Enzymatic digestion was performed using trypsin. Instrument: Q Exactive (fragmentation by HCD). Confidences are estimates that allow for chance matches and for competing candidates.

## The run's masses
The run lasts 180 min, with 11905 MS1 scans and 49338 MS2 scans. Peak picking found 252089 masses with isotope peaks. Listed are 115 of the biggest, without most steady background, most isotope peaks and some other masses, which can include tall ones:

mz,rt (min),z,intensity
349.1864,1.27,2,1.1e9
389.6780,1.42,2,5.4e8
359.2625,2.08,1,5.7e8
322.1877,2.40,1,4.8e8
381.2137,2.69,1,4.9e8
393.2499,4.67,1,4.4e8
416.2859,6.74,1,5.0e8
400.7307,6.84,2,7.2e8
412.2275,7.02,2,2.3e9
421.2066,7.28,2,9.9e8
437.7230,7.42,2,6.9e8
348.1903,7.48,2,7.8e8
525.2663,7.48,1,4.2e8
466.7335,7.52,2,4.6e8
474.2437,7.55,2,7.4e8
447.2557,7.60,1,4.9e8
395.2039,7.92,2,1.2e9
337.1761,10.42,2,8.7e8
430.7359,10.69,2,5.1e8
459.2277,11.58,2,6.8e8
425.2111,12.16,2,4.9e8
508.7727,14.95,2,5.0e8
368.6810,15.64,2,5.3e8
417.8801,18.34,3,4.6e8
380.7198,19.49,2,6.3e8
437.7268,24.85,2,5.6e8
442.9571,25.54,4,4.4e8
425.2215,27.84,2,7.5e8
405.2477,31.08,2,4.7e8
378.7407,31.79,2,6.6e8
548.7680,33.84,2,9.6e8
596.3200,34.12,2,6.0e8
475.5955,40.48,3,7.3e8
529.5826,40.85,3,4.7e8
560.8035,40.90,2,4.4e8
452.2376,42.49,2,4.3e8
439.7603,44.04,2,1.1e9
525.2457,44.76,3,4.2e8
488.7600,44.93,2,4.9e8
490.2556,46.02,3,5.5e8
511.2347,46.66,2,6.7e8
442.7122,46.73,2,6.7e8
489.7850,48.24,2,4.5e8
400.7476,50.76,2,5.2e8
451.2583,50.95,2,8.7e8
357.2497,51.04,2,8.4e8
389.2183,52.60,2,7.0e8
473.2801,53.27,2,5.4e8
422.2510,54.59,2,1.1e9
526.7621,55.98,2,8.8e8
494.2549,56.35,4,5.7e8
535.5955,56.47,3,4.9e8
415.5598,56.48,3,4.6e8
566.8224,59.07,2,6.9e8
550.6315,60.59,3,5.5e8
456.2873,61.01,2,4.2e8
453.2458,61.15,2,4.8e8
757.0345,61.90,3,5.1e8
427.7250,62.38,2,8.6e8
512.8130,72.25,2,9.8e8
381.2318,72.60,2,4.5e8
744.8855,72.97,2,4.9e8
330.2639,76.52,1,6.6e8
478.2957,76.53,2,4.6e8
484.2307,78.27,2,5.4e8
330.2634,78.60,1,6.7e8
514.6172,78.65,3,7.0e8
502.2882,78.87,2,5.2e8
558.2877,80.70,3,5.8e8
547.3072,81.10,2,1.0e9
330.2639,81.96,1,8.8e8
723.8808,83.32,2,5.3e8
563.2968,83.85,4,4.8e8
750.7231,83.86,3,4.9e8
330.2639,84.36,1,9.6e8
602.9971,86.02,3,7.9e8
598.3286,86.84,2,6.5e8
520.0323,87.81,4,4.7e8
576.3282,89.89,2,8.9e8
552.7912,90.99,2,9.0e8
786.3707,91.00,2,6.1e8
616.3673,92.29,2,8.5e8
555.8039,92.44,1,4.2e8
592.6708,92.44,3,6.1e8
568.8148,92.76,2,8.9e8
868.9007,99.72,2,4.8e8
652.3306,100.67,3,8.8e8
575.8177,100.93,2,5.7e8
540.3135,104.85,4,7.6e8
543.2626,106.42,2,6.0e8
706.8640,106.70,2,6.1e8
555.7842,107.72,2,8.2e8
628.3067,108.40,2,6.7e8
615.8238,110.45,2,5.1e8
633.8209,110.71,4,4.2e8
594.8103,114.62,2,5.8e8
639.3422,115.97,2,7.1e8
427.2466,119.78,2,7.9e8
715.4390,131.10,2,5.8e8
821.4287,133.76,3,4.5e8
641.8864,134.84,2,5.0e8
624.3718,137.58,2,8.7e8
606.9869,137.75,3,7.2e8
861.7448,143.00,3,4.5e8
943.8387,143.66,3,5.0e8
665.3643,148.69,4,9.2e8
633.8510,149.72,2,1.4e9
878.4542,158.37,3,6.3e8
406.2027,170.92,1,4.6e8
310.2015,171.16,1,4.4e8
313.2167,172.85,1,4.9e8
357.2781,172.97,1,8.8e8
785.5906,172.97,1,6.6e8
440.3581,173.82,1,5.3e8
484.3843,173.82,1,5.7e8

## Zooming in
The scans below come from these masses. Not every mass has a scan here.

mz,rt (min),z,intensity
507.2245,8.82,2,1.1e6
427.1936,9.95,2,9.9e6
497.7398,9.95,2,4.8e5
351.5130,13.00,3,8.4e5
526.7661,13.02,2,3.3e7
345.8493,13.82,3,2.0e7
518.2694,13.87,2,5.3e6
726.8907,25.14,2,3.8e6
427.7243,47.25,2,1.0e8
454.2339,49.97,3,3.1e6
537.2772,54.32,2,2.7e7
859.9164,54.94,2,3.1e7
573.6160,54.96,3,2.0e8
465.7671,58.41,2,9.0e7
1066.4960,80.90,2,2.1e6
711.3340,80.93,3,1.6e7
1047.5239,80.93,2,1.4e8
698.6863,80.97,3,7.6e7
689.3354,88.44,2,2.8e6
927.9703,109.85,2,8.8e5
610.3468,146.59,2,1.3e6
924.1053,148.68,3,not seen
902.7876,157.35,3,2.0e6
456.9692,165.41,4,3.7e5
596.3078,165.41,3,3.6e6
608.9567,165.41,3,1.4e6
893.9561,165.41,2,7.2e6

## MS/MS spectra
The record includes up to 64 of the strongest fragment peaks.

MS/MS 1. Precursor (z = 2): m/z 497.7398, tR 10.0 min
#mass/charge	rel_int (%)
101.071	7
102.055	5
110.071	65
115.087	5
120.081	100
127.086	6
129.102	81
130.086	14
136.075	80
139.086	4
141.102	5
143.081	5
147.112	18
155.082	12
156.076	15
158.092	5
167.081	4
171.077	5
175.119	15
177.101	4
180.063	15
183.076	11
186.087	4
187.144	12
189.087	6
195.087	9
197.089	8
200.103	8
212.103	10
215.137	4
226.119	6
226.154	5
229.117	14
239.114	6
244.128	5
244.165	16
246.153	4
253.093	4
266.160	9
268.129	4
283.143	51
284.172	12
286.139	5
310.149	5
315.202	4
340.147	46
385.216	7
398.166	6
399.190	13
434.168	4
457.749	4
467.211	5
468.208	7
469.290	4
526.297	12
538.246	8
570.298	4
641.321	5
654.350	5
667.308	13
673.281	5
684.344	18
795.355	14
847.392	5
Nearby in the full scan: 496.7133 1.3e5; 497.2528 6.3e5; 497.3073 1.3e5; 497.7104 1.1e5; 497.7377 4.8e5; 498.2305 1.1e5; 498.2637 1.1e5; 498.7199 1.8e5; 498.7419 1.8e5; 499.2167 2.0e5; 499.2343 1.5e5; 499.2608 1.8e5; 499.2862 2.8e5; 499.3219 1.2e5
ID: unidentified

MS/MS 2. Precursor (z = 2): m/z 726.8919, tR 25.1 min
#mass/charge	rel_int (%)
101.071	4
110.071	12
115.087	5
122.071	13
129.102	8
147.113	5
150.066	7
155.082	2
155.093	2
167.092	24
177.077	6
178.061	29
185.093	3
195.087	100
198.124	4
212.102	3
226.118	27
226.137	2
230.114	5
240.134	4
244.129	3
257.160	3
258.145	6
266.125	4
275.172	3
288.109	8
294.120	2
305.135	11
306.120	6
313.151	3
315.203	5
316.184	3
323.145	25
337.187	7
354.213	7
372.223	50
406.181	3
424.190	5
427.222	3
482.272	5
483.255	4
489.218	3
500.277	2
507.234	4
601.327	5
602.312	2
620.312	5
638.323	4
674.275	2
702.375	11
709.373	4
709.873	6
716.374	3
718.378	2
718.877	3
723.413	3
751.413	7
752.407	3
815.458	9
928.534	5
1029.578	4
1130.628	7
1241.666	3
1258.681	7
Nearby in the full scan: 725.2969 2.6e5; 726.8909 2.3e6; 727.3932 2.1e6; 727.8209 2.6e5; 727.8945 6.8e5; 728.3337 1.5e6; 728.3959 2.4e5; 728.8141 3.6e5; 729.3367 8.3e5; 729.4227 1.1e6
ID: GHQTTLITTQPQK (very strong, 99%)
Fragment ions: 195.087 is b2; 372.223 is y3; 226.118 is int. QP; 323.145 is b3; 167.092 is a2; 110.071 is immonium H; 702.375 is y6; 305.135 is b3-H2O; 815.458 is y7; 129.102 is y1-H2O; 751.413 is b7; 1130.628 is y10; 1258.681 is y11; 354.213 is y3-H2O; 306.120 is b3-NH3; 177.077 is b2-H2O; 258.145 is y2-NH3; 230.114 is int. QT; 928.534 is y8; 620.312 is b6-H2O; 482.272 is y4-H2O; 147.113 is y1; 601.327 is y5; 424.190 is b4; 483.255 is y4-NH3; 198.124 is int. QP-CO; 638.323 is b6; 507.234 is b5-H2O; 1029.578 is y9; 101.071 is immonium Q; 266.125 is int. HQ; 1241.666 is y11-NH3; 257.160 is y2-H2O; 316.184 is int. TTL; 718.877 is parent-NH3++ isotope; 275.172 is y2; 212.102 is int. QT-H2O; 406.181 is b4-H2O; 723.413 is a7; 718.378 is parent-NH3++; 500.277 is y4

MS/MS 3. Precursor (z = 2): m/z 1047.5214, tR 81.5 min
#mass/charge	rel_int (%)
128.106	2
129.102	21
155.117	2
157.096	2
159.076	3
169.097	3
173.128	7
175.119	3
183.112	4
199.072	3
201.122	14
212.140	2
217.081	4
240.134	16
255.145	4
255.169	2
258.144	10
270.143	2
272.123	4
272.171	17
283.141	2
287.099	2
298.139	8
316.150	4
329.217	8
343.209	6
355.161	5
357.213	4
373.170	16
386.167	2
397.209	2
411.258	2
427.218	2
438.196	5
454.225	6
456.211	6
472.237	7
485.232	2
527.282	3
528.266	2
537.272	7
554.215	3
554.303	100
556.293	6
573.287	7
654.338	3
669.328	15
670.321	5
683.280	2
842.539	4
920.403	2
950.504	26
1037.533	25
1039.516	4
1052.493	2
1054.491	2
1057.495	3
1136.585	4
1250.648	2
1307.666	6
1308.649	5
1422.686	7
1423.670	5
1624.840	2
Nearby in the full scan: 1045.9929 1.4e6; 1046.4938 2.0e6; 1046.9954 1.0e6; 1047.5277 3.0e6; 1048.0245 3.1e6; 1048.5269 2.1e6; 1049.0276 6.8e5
ID: VTGVDTVDGNVSPAIDPNAPR (very strong, 99%)
Fragment ions: 554.303 is y5; 950.504 is y9; 1037.533 is y10; 129.102 is int. GV-CO; 272.171 is y2; 373.170 is int. TGVD; 240.134 is b3-H2O; 669.328 is y6; 201.122 is b2; 258.144 is b3; 329.217 is a4; 298.139 is int. VDT-H2O; 173.128 is a2; 1422.686 is y14; 537.272 is y5-NH3; 573.287 is b6; 472.237 is b5; 1307.666 is y13; 454.225 is b5-H2O; 343.209 is y3; 272.123 is int. GVD; 255.145 is y2-NH3; 1136.585 is y11; 183.112 is b2-H2O; 1039.516 is b11-H2O; 217.081 is int. DT; 316.150 is int. VDT; 357.213 is b4; 175.119 is y1; 169.097 is int. PA; 159.076 is int. TG; 199.072 is int. DT-H2O; 654.338 is y13++; 397.209 is int. PAID; 386.167 is int. VDGN; 283.141 is int. PNA; 287.099 is int. DGN; 157.096 is int. GV; 1250.648 is y12

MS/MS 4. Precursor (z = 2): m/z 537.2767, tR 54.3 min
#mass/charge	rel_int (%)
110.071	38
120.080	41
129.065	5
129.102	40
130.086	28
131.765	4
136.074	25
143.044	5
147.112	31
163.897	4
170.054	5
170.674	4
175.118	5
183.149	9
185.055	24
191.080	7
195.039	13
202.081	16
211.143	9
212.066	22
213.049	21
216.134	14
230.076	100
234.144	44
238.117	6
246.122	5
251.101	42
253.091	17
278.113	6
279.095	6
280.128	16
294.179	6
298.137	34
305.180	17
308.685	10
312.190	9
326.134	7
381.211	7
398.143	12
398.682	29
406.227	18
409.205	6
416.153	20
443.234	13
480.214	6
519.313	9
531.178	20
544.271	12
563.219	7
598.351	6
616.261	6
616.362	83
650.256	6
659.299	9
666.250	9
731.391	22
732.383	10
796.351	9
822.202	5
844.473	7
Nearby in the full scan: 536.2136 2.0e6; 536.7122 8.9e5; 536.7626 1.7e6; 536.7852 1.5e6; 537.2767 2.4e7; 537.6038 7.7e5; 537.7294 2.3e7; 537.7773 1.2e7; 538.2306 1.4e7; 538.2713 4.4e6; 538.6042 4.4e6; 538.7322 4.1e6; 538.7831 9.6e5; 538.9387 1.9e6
ID: DNIDPLTASK (very strong, 99%)
Fragment ions: 230.076 is b2; 616.362 is y6; 234.144 is y2; 129.102 is y1-H2O; 147.112 is y1; 130.086 is y1-NH3; 731.391 is y7; 212.066 is b2-H2O; 213.049 is b2-NH3; 406.227 is y4; 305.180 is y3; 202.081 is a2; 216.134 is y2-H2O; 308.685 is y6++; 211.143 is int. PL; 183.149 is int. PL-CO; 312.190 is int. PLT; 519.313 is y5; 844.473 is y8; 326.134 is b3-NH3; 294.179 is int. PLT-H2O; 598.351 is y6-H2O

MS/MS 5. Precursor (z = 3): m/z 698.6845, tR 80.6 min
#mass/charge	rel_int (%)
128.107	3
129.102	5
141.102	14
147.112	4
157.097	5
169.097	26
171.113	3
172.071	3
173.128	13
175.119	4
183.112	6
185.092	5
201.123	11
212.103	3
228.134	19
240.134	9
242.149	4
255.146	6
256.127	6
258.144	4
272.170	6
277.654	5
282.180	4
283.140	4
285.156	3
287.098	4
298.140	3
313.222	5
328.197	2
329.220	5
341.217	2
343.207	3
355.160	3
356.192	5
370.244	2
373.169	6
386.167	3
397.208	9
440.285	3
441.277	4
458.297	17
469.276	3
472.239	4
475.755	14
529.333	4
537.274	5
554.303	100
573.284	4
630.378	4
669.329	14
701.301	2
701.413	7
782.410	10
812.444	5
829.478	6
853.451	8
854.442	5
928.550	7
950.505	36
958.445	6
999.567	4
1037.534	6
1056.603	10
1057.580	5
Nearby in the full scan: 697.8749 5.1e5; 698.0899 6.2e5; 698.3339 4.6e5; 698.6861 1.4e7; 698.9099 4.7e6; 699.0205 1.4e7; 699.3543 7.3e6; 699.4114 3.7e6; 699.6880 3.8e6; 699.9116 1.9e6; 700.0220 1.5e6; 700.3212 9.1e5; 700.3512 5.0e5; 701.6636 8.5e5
The same neutral mass as scan 3, at another charge. Recurring here: that scan's b6, y1, y2, y3, y5, y6, y9 and y10.
ID: VTGVDTVDGNVSPAIDPNAPR (very strong, 99%)
Fragment ions: 554.303 is y5; 950.505 is y9; 169.097 is int. PA; 669.329 is y6; 141.102 is int. PA-CO; 475.755 is y9++; 173.128 is a2; 201.123 is b2; 782.410 is y7; 397.208 is int. PAID; 240.134 is b3-H2O; 853.451 is y8; 183.112 is b2-H2O; 1037.534 is y10; 272.170 is y2; 256.127 is int. SPA; 958.445 is b10; 373.169 is int. TGVD; 255.146 is y2-NH3; 157.097 is int. GV; 277.654 is y5++; 537.274 is y5-NH3; 185.092 is int. SP; 129.102 is int. GV-CO; 175.119 is y1; 287.098 is int. DGN; 258.144 is b3; 573.284 is b6; 282.180 is int. PAI; 283.140 is int. PNA; 472.239 is b5; 343.207 is y3; 386.167 is int. VDGN; 172.071 is int. GN; 212.103 is int. PN
Further peaks fit a co-eluting peptide: AGVIGAVQATAPTLK/2 at m/z 698.91, with 147.112 is y1; 228.134 is b3; 341.217 is b4; 458.297 is y4; 469.276 is b6; 529.333 is y5; 630.378 is y6; 701.413 is y7; 829.478 is y8; 928.550 is y9; 1056.603 is y11

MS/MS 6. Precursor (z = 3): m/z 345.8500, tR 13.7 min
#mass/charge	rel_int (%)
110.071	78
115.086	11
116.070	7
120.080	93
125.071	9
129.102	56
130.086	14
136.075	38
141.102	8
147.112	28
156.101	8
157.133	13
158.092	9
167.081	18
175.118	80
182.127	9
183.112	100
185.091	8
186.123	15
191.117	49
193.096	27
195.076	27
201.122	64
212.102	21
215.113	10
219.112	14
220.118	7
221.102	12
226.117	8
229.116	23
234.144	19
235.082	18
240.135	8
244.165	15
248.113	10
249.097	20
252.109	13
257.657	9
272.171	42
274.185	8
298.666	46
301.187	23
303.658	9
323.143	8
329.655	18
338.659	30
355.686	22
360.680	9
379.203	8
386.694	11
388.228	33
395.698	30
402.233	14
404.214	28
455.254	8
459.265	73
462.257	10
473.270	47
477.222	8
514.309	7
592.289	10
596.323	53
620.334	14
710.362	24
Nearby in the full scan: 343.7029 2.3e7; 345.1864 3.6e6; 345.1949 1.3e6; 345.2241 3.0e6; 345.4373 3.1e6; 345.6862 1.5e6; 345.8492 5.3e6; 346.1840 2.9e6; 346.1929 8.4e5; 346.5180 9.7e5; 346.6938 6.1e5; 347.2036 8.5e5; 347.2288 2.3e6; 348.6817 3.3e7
ID: LDPNHANVR (very strong, 99%)
Fragment ions: 175.118 is y1; 110.071 is immonium H; 459.265 is y4; 201.122 is a2; 596.323 is y5; 298.666 is y5++; 388.228 is y3; 395.698 is y7-NH3++; 404.214 is y7++; 710.362 is y6; 229.116 is b2; 355.686 is y6++; 158.092 is y1-NH3; 323.143 is int. NHA; 274.185 is y2

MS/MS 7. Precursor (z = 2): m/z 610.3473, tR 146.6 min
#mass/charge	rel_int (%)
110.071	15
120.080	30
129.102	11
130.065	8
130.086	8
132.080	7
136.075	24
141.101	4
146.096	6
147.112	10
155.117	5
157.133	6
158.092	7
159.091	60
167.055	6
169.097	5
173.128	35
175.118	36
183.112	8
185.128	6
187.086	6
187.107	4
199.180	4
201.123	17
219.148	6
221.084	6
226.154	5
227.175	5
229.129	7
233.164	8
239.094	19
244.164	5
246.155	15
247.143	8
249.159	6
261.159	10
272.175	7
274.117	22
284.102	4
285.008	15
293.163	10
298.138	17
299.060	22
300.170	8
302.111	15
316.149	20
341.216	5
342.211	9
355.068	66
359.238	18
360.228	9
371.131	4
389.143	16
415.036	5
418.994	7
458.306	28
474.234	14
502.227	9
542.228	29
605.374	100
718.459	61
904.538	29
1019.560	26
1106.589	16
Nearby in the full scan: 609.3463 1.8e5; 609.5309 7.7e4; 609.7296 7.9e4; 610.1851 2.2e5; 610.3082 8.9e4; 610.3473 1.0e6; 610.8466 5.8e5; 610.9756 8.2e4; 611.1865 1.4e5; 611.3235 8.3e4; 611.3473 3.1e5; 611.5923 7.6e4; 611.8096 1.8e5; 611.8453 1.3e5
ID: LSDWLFVLAR (very strong, 99%)
Fragment ions: 605.374 is y5; 718.459 is y6; 159.091 is immonium W; 175.118 is y1; 173.128 is a2; 120.080 is immonium F; 904.538 is y7; 458.306 is y4; 1019.560 is y8; 274.117 is int. DW-CO; 316.149 is b3; 359.238 is y3; 201.123 is b2; 298.138 is b3-H2O; 1106.589 is y9; 389.143 is int. SDW; 246.155 is y2; 302.111 is int. DW; 474.234 is a4; 261.159 is int. LF; 342.211 is y3-NH3; 360.228 is int. LFV; 502.227 is b4; 183.112 is b2-H2O; 233.164 is int. LF-CO; 300.170 is int. WL; 247.143 is int. FV; 229.129 is y2-NH3; 272.175 is int. WL-CO; 158.092 is y1-NH3; 219.148 is int. FV-CO; 185.128 is int. LA; 157.133 is int. LA-CO; 371.131 is int. SDW-H2O

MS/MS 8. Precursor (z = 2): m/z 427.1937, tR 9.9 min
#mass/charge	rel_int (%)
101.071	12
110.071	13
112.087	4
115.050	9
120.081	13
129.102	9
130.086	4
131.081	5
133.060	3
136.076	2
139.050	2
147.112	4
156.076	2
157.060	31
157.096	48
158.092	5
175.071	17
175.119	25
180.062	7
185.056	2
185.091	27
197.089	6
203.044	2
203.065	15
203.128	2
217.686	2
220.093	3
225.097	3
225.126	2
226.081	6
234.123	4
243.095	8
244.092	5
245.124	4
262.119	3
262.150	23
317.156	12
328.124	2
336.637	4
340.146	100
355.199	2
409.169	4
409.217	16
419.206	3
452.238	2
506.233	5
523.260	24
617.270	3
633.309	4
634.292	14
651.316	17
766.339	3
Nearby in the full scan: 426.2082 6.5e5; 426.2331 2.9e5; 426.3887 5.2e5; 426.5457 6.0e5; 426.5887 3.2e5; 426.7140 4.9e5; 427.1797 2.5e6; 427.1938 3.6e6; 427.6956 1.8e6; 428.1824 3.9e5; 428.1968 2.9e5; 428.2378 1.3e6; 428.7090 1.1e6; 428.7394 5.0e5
ID: SDQNFSR (very strong, 99%)
Fragment ions: 175.119 is y1; 523.260 is y4; 262.150 is y2; 651.316 is y5; 175.071 is a2; 409.217 is y3; 203.065 is b2; 634.292 is y5-NH3; 120.081 is immonium F; 101.071 is immonium Q; 317.156 is y5-H2O++; 506.233 is y4-NH3; 158.092 is y1-NH3; 245.124 is y2-NH3; 112.087 is immonium R-NH3; 633.309 is y5-H2O; 766.339 is y6; 185.056 is b2-H2O

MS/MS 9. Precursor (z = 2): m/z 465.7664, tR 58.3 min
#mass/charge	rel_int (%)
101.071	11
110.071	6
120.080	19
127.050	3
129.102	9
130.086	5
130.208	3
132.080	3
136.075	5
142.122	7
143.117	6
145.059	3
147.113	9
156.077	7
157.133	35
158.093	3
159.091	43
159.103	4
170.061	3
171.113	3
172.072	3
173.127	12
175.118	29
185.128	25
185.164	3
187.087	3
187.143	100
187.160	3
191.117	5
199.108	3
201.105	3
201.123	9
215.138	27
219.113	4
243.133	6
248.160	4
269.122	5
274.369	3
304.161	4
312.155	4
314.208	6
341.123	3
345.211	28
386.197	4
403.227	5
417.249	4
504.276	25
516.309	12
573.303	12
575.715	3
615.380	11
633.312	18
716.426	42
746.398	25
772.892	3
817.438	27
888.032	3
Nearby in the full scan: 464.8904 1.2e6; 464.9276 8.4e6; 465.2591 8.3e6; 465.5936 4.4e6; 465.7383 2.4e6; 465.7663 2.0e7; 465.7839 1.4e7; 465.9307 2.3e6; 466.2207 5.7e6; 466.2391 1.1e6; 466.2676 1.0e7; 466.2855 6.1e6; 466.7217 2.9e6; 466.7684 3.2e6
ID: IALESIER (very strong, 99%)
Fragment ions: 157.133 is a2; 175.118 is y1; 817.438 is y7; 504.276 is y4; 746.398 is y6; 185.128 is b2; 633.312 is y5; 304.161 is y2; 158.093 is y1-NH3

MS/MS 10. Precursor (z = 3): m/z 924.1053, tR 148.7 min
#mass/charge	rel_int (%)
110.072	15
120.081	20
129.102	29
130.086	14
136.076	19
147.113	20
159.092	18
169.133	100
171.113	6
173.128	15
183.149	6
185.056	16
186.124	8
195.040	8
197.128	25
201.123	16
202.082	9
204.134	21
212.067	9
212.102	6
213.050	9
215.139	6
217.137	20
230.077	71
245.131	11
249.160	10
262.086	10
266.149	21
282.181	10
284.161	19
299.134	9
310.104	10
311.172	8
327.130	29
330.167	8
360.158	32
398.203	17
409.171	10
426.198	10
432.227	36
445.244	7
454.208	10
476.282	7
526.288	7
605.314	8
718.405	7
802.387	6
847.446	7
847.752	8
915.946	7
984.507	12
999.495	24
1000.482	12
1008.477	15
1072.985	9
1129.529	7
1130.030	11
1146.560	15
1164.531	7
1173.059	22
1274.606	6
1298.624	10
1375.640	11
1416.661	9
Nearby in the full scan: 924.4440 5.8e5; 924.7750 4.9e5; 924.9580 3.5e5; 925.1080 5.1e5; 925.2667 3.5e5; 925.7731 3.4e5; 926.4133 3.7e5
ID: DNPVSLETC[+57.0215]IEDVWQHELENSKK (very strong, 99%)
Fragment ions: 230.077 is b2; 129.102 is y1-H2O; 327.130 is b3; 1173.059 is y19++; 266.149 is int. PVS-H2O; 147.113 is y1; 284.161 is int. PVS; 159.092 is immonium W; 398.203 is a4; 1008.477 is y16++; 110.072 is immonium H; 130.086 is y1-NH3; 984.507 is y8; 426.198 is b4; 409.171 is b4-NH3; 310.104 is b3-NH3; 1072.985 is y17++; 213.050 is b2-NH3; 202.082 is a2; 212.067 is b2-H2O; 299.134 is a3; 847.752 is y21+++; 330.167 is int. SLE; 311.172 is int. NPV; 605.314 is y5; 847.446 is y7; 1164.531 is y19-NH3++; 718.405 is y6; 476.282 is y4; 526.288 is int. PVSLE; 1129.529 is b10

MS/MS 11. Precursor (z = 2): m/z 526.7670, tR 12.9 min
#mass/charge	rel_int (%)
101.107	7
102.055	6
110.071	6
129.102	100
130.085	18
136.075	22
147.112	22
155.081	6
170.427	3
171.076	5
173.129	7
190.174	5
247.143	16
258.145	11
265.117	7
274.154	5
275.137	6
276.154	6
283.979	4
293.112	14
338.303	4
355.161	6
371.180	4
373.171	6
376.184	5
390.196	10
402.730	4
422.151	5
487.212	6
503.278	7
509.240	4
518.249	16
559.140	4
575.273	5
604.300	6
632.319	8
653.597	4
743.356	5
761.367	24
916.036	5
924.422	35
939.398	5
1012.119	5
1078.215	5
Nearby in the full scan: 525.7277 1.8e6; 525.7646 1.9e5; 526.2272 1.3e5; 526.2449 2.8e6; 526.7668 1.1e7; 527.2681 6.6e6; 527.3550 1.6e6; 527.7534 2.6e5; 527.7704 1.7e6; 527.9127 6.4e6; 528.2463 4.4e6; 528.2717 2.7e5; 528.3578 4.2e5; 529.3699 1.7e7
ID: KYEELNEK (very strong, 99%)
Fragment ions: 129.102 is y1-H2O; 924.422 is y7; 761.367 is y6; 136.075 is immonium Y; 147.112 is y1; 130.085 is y1-NH3; 518.249 is parent-NH3++; 293.112 is int. YE; 258.145 is y2-H2O; 390.196 is y3; 632.319 is y5; 503.278 is y4; 101.107 is a1; 265.117 is int. YE-CO; 373.171 is y3-NH3; 275.137 is b2-NH3; 276.154 is y2; 102.055 is immonium E; 274.154 is b2-H2O; 422.151 is int. YEE; 743.356 is y6-H2O

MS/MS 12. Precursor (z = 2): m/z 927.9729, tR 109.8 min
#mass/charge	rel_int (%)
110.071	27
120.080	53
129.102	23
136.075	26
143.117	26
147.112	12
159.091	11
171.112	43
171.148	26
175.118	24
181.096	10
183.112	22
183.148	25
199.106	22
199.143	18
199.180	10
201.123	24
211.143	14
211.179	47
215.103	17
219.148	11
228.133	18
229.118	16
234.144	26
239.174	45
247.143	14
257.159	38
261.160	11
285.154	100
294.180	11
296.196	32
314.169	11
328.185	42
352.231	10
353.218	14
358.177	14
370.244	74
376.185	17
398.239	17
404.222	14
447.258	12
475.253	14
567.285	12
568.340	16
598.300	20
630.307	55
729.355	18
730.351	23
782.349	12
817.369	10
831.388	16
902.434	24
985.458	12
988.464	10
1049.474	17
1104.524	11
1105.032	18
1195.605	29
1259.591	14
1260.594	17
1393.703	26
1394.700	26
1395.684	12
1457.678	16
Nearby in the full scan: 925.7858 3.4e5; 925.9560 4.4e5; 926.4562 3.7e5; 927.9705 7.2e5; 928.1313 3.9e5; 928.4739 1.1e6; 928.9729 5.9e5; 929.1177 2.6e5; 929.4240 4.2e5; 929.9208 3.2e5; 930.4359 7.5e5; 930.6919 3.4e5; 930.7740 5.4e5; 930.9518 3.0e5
ID: GIGGLPTPLM[+15.9949]ATYYTQR (very strong, 99%)
Fragment ions: 285.154 is b4; 370.244 is a5; 630.307 is y10++; 171.112 is b2; 257.159 is a4; 1195.605 is y10-CH4SO; 143.117 is a2; 1394.700 is y12-CH4SO isotope; 136.075 is immonium Y; 1393.703 is y12-CH4SO; 175.118 is y1; 902.434 is y7; 730.351 is y5; 729.355 is y12++; 228.133 is b3; 398.239 is b5; 1049.474 is y8; 1260.594 is y10 isotope; 831.388 is y6; 1259.591 is y10; 358.177 is int. PLM[+15.9949]; 404.222 is y3; 567.285 is y4

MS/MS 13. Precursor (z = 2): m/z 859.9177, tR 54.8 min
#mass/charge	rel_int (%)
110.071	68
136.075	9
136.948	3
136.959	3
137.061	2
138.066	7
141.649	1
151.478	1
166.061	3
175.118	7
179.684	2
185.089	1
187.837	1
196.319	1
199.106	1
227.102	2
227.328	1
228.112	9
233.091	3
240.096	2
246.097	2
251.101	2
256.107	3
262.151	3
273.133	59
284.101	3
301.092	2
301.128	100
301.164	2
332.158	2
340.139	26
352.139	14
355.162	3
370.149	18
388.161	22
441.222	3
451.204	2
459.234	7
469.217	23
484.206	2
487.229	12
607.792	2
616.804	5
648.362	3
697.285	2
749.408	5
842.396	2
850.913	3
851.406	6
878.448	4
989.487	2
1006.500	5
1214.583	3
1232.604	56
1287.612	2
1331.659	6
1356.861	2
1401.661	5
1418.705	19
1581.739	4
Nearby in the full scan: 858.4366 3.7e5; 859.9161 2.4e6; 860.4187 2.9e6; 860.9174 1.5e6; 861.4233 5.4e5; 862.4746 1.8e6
ID: HYSVPEQETSSLVSR (very strong, 99%)
Fragment ions: 301.128 is b2; 110.071 is immonium H; 273.133 is a2; 1232.604 is y11; 469.217 is b4-H2O; 388.161 is b3; 1418.705 is y13; 370.149 is b3-H2O; 487.229 is b4; 136.075 is immonium Y; 459.234 is a4; 175.118 is y1; 851.406 is parent-NH3++; 1331.659 is y12; 1401.661 is y13-NH3; 749.408 is y7; 616.804 is y11++; 1006.500 is y9; 1581.739 is y14; 878.448 is y8; 648.362 is y6; 850.913 is parent-H2O++; 1214.583 is y11-H2O; 262.151 is y2; 233.091 is int. YS-H2O; 227.102 is int. PE; 989.487 is y9-NH3; 251.101 is int. YS; 607.792 is y11-H2O++; 199.106 is int. PE-CO

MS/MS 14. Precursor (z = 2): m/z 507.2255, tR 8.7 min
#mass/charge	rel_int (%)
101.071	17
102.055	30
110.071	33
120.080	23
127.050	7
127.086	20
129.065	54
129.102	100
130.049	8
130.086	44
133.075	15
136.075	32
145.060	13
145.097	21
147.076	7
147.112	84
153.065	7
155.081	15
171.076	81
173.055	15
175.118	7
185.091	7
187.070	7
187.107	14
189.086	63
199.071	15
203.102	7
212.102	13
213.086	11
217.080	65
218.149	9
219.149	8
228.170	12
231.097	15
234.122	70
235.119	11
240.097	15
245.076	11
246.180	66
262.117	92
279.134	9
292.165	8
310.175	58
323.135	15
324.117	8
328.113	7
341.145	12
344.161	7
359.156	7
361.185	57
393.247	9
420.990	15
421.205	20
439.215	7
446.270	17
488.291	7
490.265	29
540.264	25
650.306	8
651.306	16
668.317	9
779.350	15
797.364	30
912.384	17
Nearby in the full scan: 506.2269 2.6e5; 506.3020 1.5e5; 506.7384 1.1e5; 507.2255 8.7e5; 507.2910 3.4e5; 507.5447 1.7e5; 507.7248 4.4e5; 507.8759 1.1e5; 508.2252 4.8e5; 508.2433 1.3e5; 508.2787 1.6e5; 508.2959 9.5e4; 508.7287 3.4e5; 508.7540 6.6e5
ID: TDEQTEYK (very strong, 99%)
Fragment ions: 129.102 is y1-H2O; 262.117 is y4-NH3++; 147.112 is y1; 217.080 is b2; 189.086 is a2; 310.175 is y2; 130.086 is y1-NH3; 136.075 is immonium Y; 797.364 is y6; 102.055 is immonium E; 540.264 is y4; 421.205 is y3-H2O; 912.384 is y7; 101.071 is immonium Q; 199.071 is b2-H2O; 779.350 is y6-H2O; 341.145 is int. EQT-H2O; 668.317 is y5; 292.165 is y2-H2O; 650.306 is y5-H2O; 439.215 is y3; 359.156 is int. EQT; 328.113 is b3-H2O

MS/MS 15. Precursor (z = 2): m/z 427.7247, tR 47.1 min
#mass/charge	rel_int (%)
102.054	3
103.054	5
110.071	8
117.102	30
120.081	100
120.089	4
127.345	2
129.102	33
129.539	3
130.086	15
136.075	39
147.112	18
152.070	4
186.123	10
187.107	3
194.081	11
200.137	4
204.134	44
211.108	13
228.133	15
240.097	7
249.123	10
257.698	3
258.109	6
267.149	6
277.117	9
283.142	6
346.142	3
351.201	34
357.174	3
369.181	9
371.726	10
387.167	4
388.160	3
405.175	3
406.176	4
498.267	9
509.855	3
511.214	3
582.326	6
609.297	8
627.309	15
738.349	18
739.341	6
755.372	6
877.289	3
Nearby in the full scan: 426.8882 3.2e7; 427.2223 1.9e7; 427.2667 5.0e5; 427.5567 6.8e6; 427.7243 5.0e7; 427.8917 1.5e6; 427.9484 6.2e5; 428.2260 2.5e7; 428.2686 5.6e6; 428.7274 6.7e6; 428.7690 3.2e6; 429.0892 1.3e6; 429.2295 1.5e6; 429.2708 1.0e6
ID: VQEFFGK (very strong, 99%)
Fragment ions: 120.081 is immonium F; 204.134 is y2; 351.201 is y3; 129.102 is y1-H2O; 147.112 is y1; 738.349 is y6-NH3; 228.133 is b2; 130.086 is y1-NH3; 627.309 is y5; 211.108 is b2-NH3; 186.123 is y2-H2O; 249.123 is int. EF-CO; 277.117 is int. EF; 498.267 is y4; 369.181 is y6-H2O++; 609.297 is y5-H2O; 240.097 is int. QE-H2O; 755.372 is y6; 258.109 is int. QE; 387.167 is int. QEF-H2O; 200.137 is a2; 357.174 is b3; 405.175 is int. QEF; 187.107 is y2-NH3; 102.054 is immonium E

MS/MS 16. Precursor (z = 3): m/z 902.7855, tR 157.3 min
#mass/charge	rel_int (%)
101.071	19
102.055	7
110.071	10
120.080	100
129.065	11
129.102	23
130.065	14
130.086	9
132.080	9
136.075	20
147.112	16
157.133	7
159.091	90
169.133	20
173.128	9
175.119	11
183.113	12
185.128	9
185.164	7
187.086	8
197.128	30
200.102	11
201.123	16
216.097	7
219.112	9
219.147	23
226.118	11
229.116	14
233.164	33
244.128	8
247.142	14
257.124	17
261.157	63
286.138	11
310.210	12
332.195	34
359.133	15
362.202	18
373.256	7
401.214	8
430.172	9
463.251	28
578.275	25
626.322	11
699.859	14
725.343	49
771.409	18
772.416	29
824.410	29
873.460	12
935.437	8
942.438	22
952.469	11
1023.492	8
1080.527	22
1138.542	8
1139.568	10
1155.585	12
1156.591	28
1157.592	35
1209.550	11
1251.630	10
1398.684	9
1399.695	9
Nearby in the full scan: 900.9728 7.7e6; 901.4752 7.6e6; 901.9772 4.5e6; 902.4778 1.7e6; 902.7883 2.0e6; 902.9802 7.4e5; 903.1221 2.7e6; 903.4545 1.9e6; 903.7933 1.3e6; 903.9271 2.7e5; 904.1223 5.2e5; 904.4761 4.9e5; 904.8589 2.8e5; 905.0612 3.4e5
ID: GDWADQIRPVLFVEGAQVFDTTNK (very strong, 99%)
Fragment ions: 120.080 is immonium F; 159.091 is immonium W; 261.157 is y2; 725.343 is y6; 197.128 is int. PV; 824.410 is y7; 463.251 is y4; 578.275 is y5; 129.102 is y1-H2O; 219.147 is int. FV-CO; 942.438 is b8; 1080.527 is y10; 169.133 is int. PV-CO; 101.071 is immonium Q; 362.202 is y3; 257.124 is int. GAQ; 201.123 is int. VE-CO; 147.112 is y1; 359.133 is b3; 229.116 is int. VE; 247.142 is int. FV; 699.859 is b12++; 310.210 is int. PVL; 286.138 is int. VEG; 129.065 is int. GA; 200.102 is int. AQ; 952.469 is y8; 626.322 is b11++; 1251.630 is b11; 130.086 is y1-NH3; 430.172 is b4; 935.437 is y8-NH3; 244.128 is y2-NH3; 102.055 is immonium E; 216.097 is int. TN

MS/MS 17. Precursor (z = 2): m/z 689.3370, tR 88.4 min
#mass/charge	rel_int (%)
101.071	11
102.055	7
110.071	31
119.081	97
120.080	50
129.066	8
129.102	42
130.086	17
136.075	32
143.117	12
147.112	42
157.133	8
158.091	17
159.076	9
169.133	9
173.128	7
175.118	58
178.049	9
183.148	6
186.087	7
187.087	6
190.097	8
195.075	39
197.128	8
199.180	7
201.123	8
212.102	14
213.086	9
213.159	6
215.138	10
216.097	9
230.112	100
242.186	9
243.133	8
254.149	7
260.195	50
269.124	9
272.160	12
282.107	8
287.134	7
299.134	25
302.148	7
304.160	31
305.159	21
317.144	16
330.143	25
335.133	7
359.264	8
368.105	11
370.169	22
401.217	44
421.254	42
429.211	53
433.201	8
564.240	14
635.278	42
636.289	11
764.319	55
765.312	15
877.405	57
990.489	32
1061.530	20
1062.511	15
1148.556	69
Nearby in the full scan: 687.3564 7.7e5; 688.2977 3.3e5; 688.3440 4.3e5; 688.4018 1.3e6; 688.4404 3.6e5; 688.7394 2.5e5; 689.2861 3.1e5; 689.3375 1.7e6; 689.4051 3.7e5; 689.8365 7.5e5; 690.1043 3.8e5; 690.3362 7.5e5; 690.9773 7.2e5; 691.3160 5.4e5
ID: TQSALLEAMEER (very strong, 99%)
Fragment ions: 230.112 is b2; 1148.556 is y10; 175.118 is y1; 877.405 is y7; 764.319 is y6; 635.278 is y5; 990.489 is y8; 304.160 is y2; 299.134 is b3-H2O; 370.169 is b4-H2O; 1061.530 is y9; 158.091 is y1-NH3; 317.144 is b3; 564.240 is y4; 212.102 is b2-H2O; 272.160 is int. SAL; 101.071 is immonium Q; 215.138 is int. LE-CO; 213.086 is b2-NH3; 159.076 is int. SA; 216.097 is int. QS; 243.133 is int. LE; 433.201 is y3; 102.055 is immonium E; 287.134 is y2-NH3; 254.149 is int. SAL-H2O

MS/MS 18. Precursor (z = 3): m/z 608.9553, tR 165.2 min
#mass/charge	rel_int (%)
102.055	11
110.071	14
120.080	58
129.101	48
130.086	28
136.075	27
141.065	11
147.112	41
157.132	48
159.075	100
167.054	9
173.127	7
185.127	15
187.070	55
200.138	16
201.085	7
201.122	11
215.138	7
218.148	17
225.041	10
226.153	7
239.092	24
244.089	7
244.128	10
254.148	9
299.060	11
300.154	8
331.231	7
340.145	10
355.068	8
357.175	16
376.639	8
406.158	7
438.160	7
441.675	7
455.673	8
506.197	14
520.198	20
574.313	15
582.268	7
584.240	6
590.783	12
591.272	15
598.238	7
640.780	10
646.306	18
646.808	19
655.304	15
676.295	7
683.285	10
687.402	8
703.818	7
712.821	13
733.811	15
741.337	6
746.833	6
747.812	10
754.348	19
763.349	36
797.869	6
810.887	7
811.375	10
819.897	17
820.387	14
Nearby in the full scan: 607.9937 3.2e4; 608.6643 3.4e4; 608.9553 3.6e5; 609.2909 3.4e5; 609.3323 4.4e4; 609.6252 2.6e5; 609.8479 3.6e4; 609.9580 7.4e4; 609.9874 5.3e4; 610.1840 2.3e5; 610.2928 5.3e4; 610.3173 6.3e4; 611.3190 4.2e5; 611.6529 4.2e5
ID: DALTDEGVAEVINELAK with a calcium ion in place of two protons (+37.947 Da); the site is not settled (strong, 90%)
Fragment ions: 159.075 is a2; 187.070 is b2; 129.101 is y1-H2O; 157.132 is int. AL-CO; 147.112 is y1; 763.349 is y14++; 130.086 is y1-NH3; 754.348 is y14-H2O++; 646.808 is y12-NH3++; 646.306 is y12-H2O++; 819.897 is y15++; 218.148 is y2; 357.175 is int. INE; 200.138 is y2-H2O; 655.304 is y12++; 185.127 is int. AL; 574.313 is y5; 712.821 is y13++; 590.783 is y11++; 102.055 is immonium E; 201.122 is y2-NH3; 811.375 is y15-NH3++; 300.154 is b3; 687.402 is y6; 331.231 is y3; 215.138 is int. LT; 810.887 is y15-H2O++; 703.818 is y13-H2O++; 244.089 is int. NE

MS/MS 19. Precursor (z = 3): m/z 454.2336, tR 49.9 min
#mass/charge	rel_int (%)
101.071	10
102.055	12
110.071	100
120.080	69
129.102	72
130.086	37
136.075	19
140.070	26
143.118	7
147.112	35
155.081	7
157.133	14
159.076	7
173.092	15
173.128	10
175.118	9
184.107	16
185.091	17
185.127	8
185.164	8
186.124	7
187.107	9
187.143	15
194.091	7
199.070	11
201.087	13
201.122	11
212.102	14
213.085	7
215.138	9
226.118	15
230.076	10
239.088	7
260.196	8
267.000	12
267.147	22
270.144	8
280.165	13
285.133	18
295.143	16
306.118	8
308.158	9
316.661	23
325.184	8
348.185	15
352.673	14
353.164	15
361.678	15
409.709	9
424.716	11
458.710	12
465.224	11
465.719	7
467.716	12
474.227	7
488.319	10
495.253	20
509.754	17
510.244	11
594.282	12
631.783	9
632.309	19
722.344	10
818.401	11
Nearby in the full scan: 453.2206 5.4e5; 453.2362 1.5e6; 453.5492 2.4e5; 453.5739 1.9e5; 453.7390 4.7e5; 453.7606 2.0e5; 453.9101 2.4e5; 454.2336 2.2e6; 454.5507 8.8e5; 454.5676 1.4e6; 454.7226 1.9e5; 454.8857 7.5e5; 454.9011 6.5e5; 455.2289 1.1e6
ID: QTLAESVHFSNK (very strong, 99%)
Fragment ions: 110.071 is immonium H; 129.102 is y1-H2O; 120.080 is immonium F; 130.086 is y1-NH3; 147.112 is y1; 316.661 is y5++; 495.253 is y4; 632.309 is y5; 285.133 is int. HF; 509.754 is y9++; 348.185 is y3; 173.092 is int. AE-CO; 187.143 is int. TL-CO; 157.133 is int. LA-CO; 212.102 is b2-H2O; 201.087 is int. AE; 102.055 is immonium E; 818.401 is y7; 465.224 is y8-H2O++; 424.716 is b8-H2O++; 101.071 is a1; 187.107 is int. SV; 409.709 is y7++; 215.138 is int. TL; 185.127 is int. LA; 325.184 is b3-H2O; 465.719 is y8-NH3++; 474.227 is y8++; 213.085 is b2-NH3

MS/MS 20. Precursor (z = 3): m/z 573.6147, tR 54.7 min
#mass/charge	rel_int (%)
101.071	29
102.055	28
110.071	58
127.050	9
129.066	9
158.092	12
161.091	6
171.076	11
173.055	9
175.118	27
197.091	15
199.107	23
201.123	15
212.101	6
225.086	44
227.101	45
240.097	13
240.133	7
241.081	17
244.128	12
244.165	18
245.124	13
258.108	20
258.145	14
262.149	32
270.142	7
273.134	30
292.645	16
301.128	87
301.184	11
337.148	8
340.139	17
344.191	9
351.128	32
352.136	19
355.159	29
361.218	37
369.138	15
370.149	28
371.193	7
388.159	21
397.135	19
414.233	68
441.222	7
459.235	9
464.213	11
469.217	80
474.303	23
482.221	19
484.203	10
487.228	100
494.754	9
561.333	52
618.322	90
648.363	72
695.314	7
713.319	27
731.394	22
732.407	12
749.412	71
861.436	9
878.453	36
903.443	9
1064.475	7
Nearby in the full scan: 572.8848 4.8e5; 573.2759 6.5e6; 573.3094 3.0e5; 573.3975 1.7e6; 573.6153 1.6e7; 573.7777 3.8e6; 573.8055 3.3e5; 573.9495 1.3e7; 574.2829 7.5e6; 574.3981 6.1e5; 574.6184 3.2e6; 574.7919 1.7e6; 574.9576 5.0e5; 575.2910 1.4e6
Same neutral mass as scan 13, at another charge and at about the same time. Recurring here: scan 13's b2, b3, b4, y1, y2, y6, y7 and y8.
ID: HYSVPEQETSSLVSR (very strong, 99%)
Fragment ions: 487.228 is b4; 301.128 is b2; 469.217 is b4-H2O; 648.363 is y6; 749.412 is y7; 110.071 is immonium H; 561.333 is y5; 227.101 is int. PE; 361.218 is y3; 878.453 is y8; 262.149 is y2; 273.134 is a2; 101.071 is immonium Q; 355.159 is int. PEQ; 102.055 is immonium E; 370.149 is b3-H2O; 713.319 is b6; 175.118 is y1; 199.107 is int. PE-CO; 474.303 is y4; 731.394 is y7-H2O; 388.159 is b3; 258.108 is int. EQ; 292.645 is b5++; 201.123 is int. SL; 245.124 is y2-NH3; 240.097 is int. EQ-H2O; 158.092 is y1-NH3; 484.203 is int. PEQE; 344.191 is y3-NH3; 459.235 is a4; 494.754 is y9-H2O++; 861.436 is y8-NH3; 337.148 is int. PEQ-H2O; 695.314 is b6-H2O

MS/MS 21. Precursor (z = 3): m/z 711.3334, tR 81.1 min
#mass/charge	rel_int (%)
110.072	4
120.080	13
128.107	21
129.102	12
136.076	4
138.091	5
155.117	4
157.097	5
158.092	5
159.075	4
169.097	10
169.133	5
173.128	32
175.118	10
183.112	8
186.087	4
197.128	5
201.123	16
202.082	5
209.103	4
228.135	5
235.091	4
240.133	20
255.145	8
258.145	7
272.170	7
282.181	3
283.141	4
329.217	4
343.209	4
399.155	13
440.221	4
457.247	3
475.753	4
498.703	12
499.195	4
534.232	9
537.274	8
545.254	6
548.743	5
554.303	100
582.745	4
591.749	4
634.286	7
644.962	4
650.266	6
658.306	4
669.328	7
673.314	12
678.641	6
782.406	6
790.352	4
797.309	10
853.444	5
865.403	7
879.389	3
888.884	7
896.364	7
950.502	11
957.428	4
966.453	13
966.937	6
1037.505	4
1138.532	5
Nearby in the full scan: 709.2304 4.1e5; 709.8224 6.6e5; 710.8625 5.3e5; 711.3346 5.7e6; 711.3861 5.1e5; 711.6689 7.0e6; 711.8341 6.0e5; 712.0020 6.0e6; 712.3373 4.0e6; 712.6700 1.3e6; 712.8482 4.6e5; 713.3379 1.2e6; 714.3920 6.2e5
Compared with scan 5, the neutral mass is about 37.95 Da heavier. Recurring here: that scan's y2, y3, y5, y6, y7, y8, y9 and y9++.
ID: VTGVDTVDGNVSPAIDPNAPR + a calcium ion in place of two protons (+37.947 Da) (site open) (strong, 90%)
Fragment ions: 554.303 is y5; 173.128 is a2; 240.133 is b3-H2O; 201.123 is b2; 129.102 is int. GV-CO; 950.502 is y9; 169.097 is int. PA; 175.118 is y1; 183.112 is b2-H2O; 537.274 is y5-NH3; 255.145 is y2-NH3; 272.170 is y2; 669.328 is y6; 258.145 is b3; 782.406 is y7; 853.444 is y8; 158.092 is y1-NH3; 157.097 is int. GV; 159.075 is int. TG; 440.221 is y4-NH3; 475.753 is y9++; 957.428 is y19-H2O++; 343.209 is y3; 283.141 is int. PNA; 186.087 is int. NA; 457.247 is y4; 282.181 is int. PAI; 879.389 is y17-H2O++

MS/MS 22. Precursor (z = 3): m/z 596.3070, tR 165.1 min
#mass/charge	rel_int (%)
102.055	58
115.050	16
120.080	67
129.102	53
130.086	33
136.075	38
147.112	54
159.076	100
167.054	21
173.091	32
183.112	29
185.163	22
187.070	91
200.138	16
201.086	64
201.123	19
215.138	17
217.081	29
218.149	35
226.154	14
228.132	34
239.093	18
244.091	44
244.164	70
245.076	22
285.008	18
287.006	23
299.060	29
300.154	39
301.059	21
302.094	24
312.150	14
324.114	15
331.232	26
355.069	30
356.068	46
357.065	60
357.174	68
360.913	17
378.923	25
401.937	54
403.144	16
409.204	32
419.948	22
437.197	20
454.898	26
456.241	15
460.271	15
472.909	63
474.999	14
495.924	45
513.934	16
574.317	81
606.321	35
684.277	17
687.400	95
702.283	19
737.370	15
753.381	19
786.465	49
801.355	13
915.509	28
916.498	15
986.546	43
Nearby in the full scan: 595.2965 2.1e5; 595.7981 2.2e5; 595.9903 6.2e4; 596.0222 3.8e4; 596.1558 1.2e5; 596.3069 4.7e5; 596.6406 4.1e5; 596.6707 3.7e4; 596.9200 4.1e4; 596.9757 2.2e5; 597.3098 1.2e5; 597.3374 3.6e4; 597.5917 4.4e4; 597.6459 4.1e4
Against scan 18, this peptide measures about 37.94 Da lighter. The peaks in common include that scan's b2, b3, y1, y2, y3, y5 and y6.
ID: DALTDEGVAEVINELAK (very strong, 99%)
Fragment ions: 159.076 is a2; 687.400 is y6; 187.070 is b2; 574.317 is y5; 357.174 is int. INE; 102.055 is immonium E; 147.112 is y1; 129.102 is y1-H2O; 786.465 is y7; 986.546 is y9; 300.154 is b3; 218.149 is y2; 228.132 is int. GVA; 130.086 is y1-NH3; 915.509 is y8; 331.232 is y3; 302.094 is int. DEG; 201.123 is y2-NH3; 702.283 is b7; 684.277 is b7-H2O; 200.138 is y2-H2O; 403.144 is int. TDEG; 456.241 is int. EVIN; 460.271 is y4; 801.355 is b8

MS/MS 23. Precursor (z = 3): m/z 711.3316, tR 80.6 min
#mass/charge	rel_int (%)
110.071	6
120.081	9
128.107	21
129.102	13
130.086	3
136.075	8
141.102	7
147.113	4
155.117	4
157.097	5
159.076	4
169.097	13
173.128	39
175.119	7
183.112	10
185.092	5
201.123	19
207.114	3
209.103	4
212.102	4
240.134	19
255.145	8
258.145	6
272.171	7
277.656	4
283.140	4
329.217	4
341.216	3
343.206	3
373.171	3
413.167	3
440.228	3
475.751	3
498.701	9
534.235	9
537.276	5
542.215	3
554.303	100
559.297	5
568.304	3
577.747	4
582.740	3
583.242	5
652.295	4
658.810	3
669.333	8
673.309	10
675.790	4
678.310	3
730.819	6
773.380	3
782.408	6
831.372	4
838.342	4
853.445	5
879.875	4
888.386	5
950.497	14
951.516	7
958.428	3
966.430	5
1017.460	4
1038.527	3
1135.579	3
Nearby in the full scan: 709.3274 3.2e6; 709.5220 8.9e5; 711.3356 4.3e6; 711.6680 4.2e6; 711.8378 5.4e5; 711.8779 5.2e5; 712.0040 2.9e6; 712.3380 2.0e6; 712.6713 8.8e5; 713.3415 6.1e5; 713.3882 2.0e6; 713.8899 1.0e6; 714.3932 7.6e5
Same precursor as scan 21. Shared peaks include scan 21's y2, y3, y5, y6, y7, y8, y9 and y9++.
ID: VTGVDTVDGNVSPAIDPNAPR + a calcium ion in place of two protons (+37.947 Da) (site open) (strong, 90%)
Fragment ions: 554.303 is y5; 173.128 is a2; 201.123 is b2; 240.134 is b3-H2O; 950.497 is y9; 169.097 is int. PA; 129.102 is int. GV-CO; 183.112 is b2-H2O; 669.333 is y6; 255.145 is y2-NH3; 175.119 is y1; 141.102 is int. PA-CO; 272.171 is y2; 258.145 is b3; 730.819 is y14++; 782.408 is y7; 537.276 is y5-NH3; 966.430 is y19++; 185.092 is int. SP; 853.445 is y8; 888.386 is y17++; 157.097 is int. GV; 159.076 is int. TG; 283.140 is int. PNA; 212.102 is int. PN; 652.295 is y6-NH3; 277.656 is y5++; 879.875 is y17-NH3++; 475.751 is y9++; 373.171 is int. TGVD; 343.206 is y3; 440.228 is y4-NH3; 678.310 is y20+++

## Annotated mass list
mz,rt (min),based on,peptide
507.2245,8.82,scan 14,TDEQTEYK
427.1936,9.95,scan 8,SDQNFSR
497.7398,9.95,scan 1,not assigned
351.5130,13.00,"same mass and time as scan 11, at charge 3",KYEELNEK
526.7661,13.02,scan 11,KYEELNEK
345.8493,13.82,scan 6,LDPNHANVR
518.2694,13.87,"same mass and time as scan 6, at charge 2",LDPNHANVR
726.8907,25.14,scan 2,GHQTTLITTQPQK
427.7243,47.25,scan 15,VQEFFGK
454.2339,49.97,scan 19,QTLAESVHFSNK
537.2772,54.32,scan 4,DNIDPLTASK
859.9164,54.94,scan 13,HYSVPEQETSSLVSR
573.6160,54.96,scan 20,HYSVPEQETSSLVSR
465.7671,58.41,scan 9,IALESIER
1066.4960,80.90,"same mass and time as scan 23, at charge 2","VTGVDTVDGNVSPAIDPNAPR, carrying a calcium ion in place of two protons (+37.947 Da) at an undetermined site"
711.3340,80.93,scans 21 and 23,VTGVDTVDGNVSPAIDPNAPR with a calcium ion in place of two protons (+37.947 Da) (unlocalised)
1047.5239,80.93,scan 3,VTGVDTVDGNVSPAIDPNAPR
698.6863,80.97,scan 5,VTGVDTVDGNVSPAIDPNAPR
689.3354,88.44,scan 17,TQSALLEAMEER
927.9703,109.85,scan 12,GIGGLPTPLM[+15.9949]ATYYTQR
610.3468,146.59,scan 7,LSDWLFVLAR
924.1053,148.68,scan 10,DNPVSLETC[+57.0215]IEDVWQHELENSKK
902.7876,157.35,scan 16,GDWADQIRPVLFVEGAQVFDTTNK
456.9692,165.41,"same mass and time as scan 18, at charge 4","DALTDEGVAEVINELAK, carrying a calcium ion in place of two protons (+37.947 Da) at an undetermined site"
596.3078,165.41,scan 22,DALTDEGVAEVINELAK
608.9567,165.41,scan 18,"DALTDEGVAEVINELAK and a calcium ion in place of two protons (+37.947 Da), position not fixed by the fragments"
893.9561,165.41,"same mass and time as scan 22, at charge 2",DALTDEGVAEVINELAK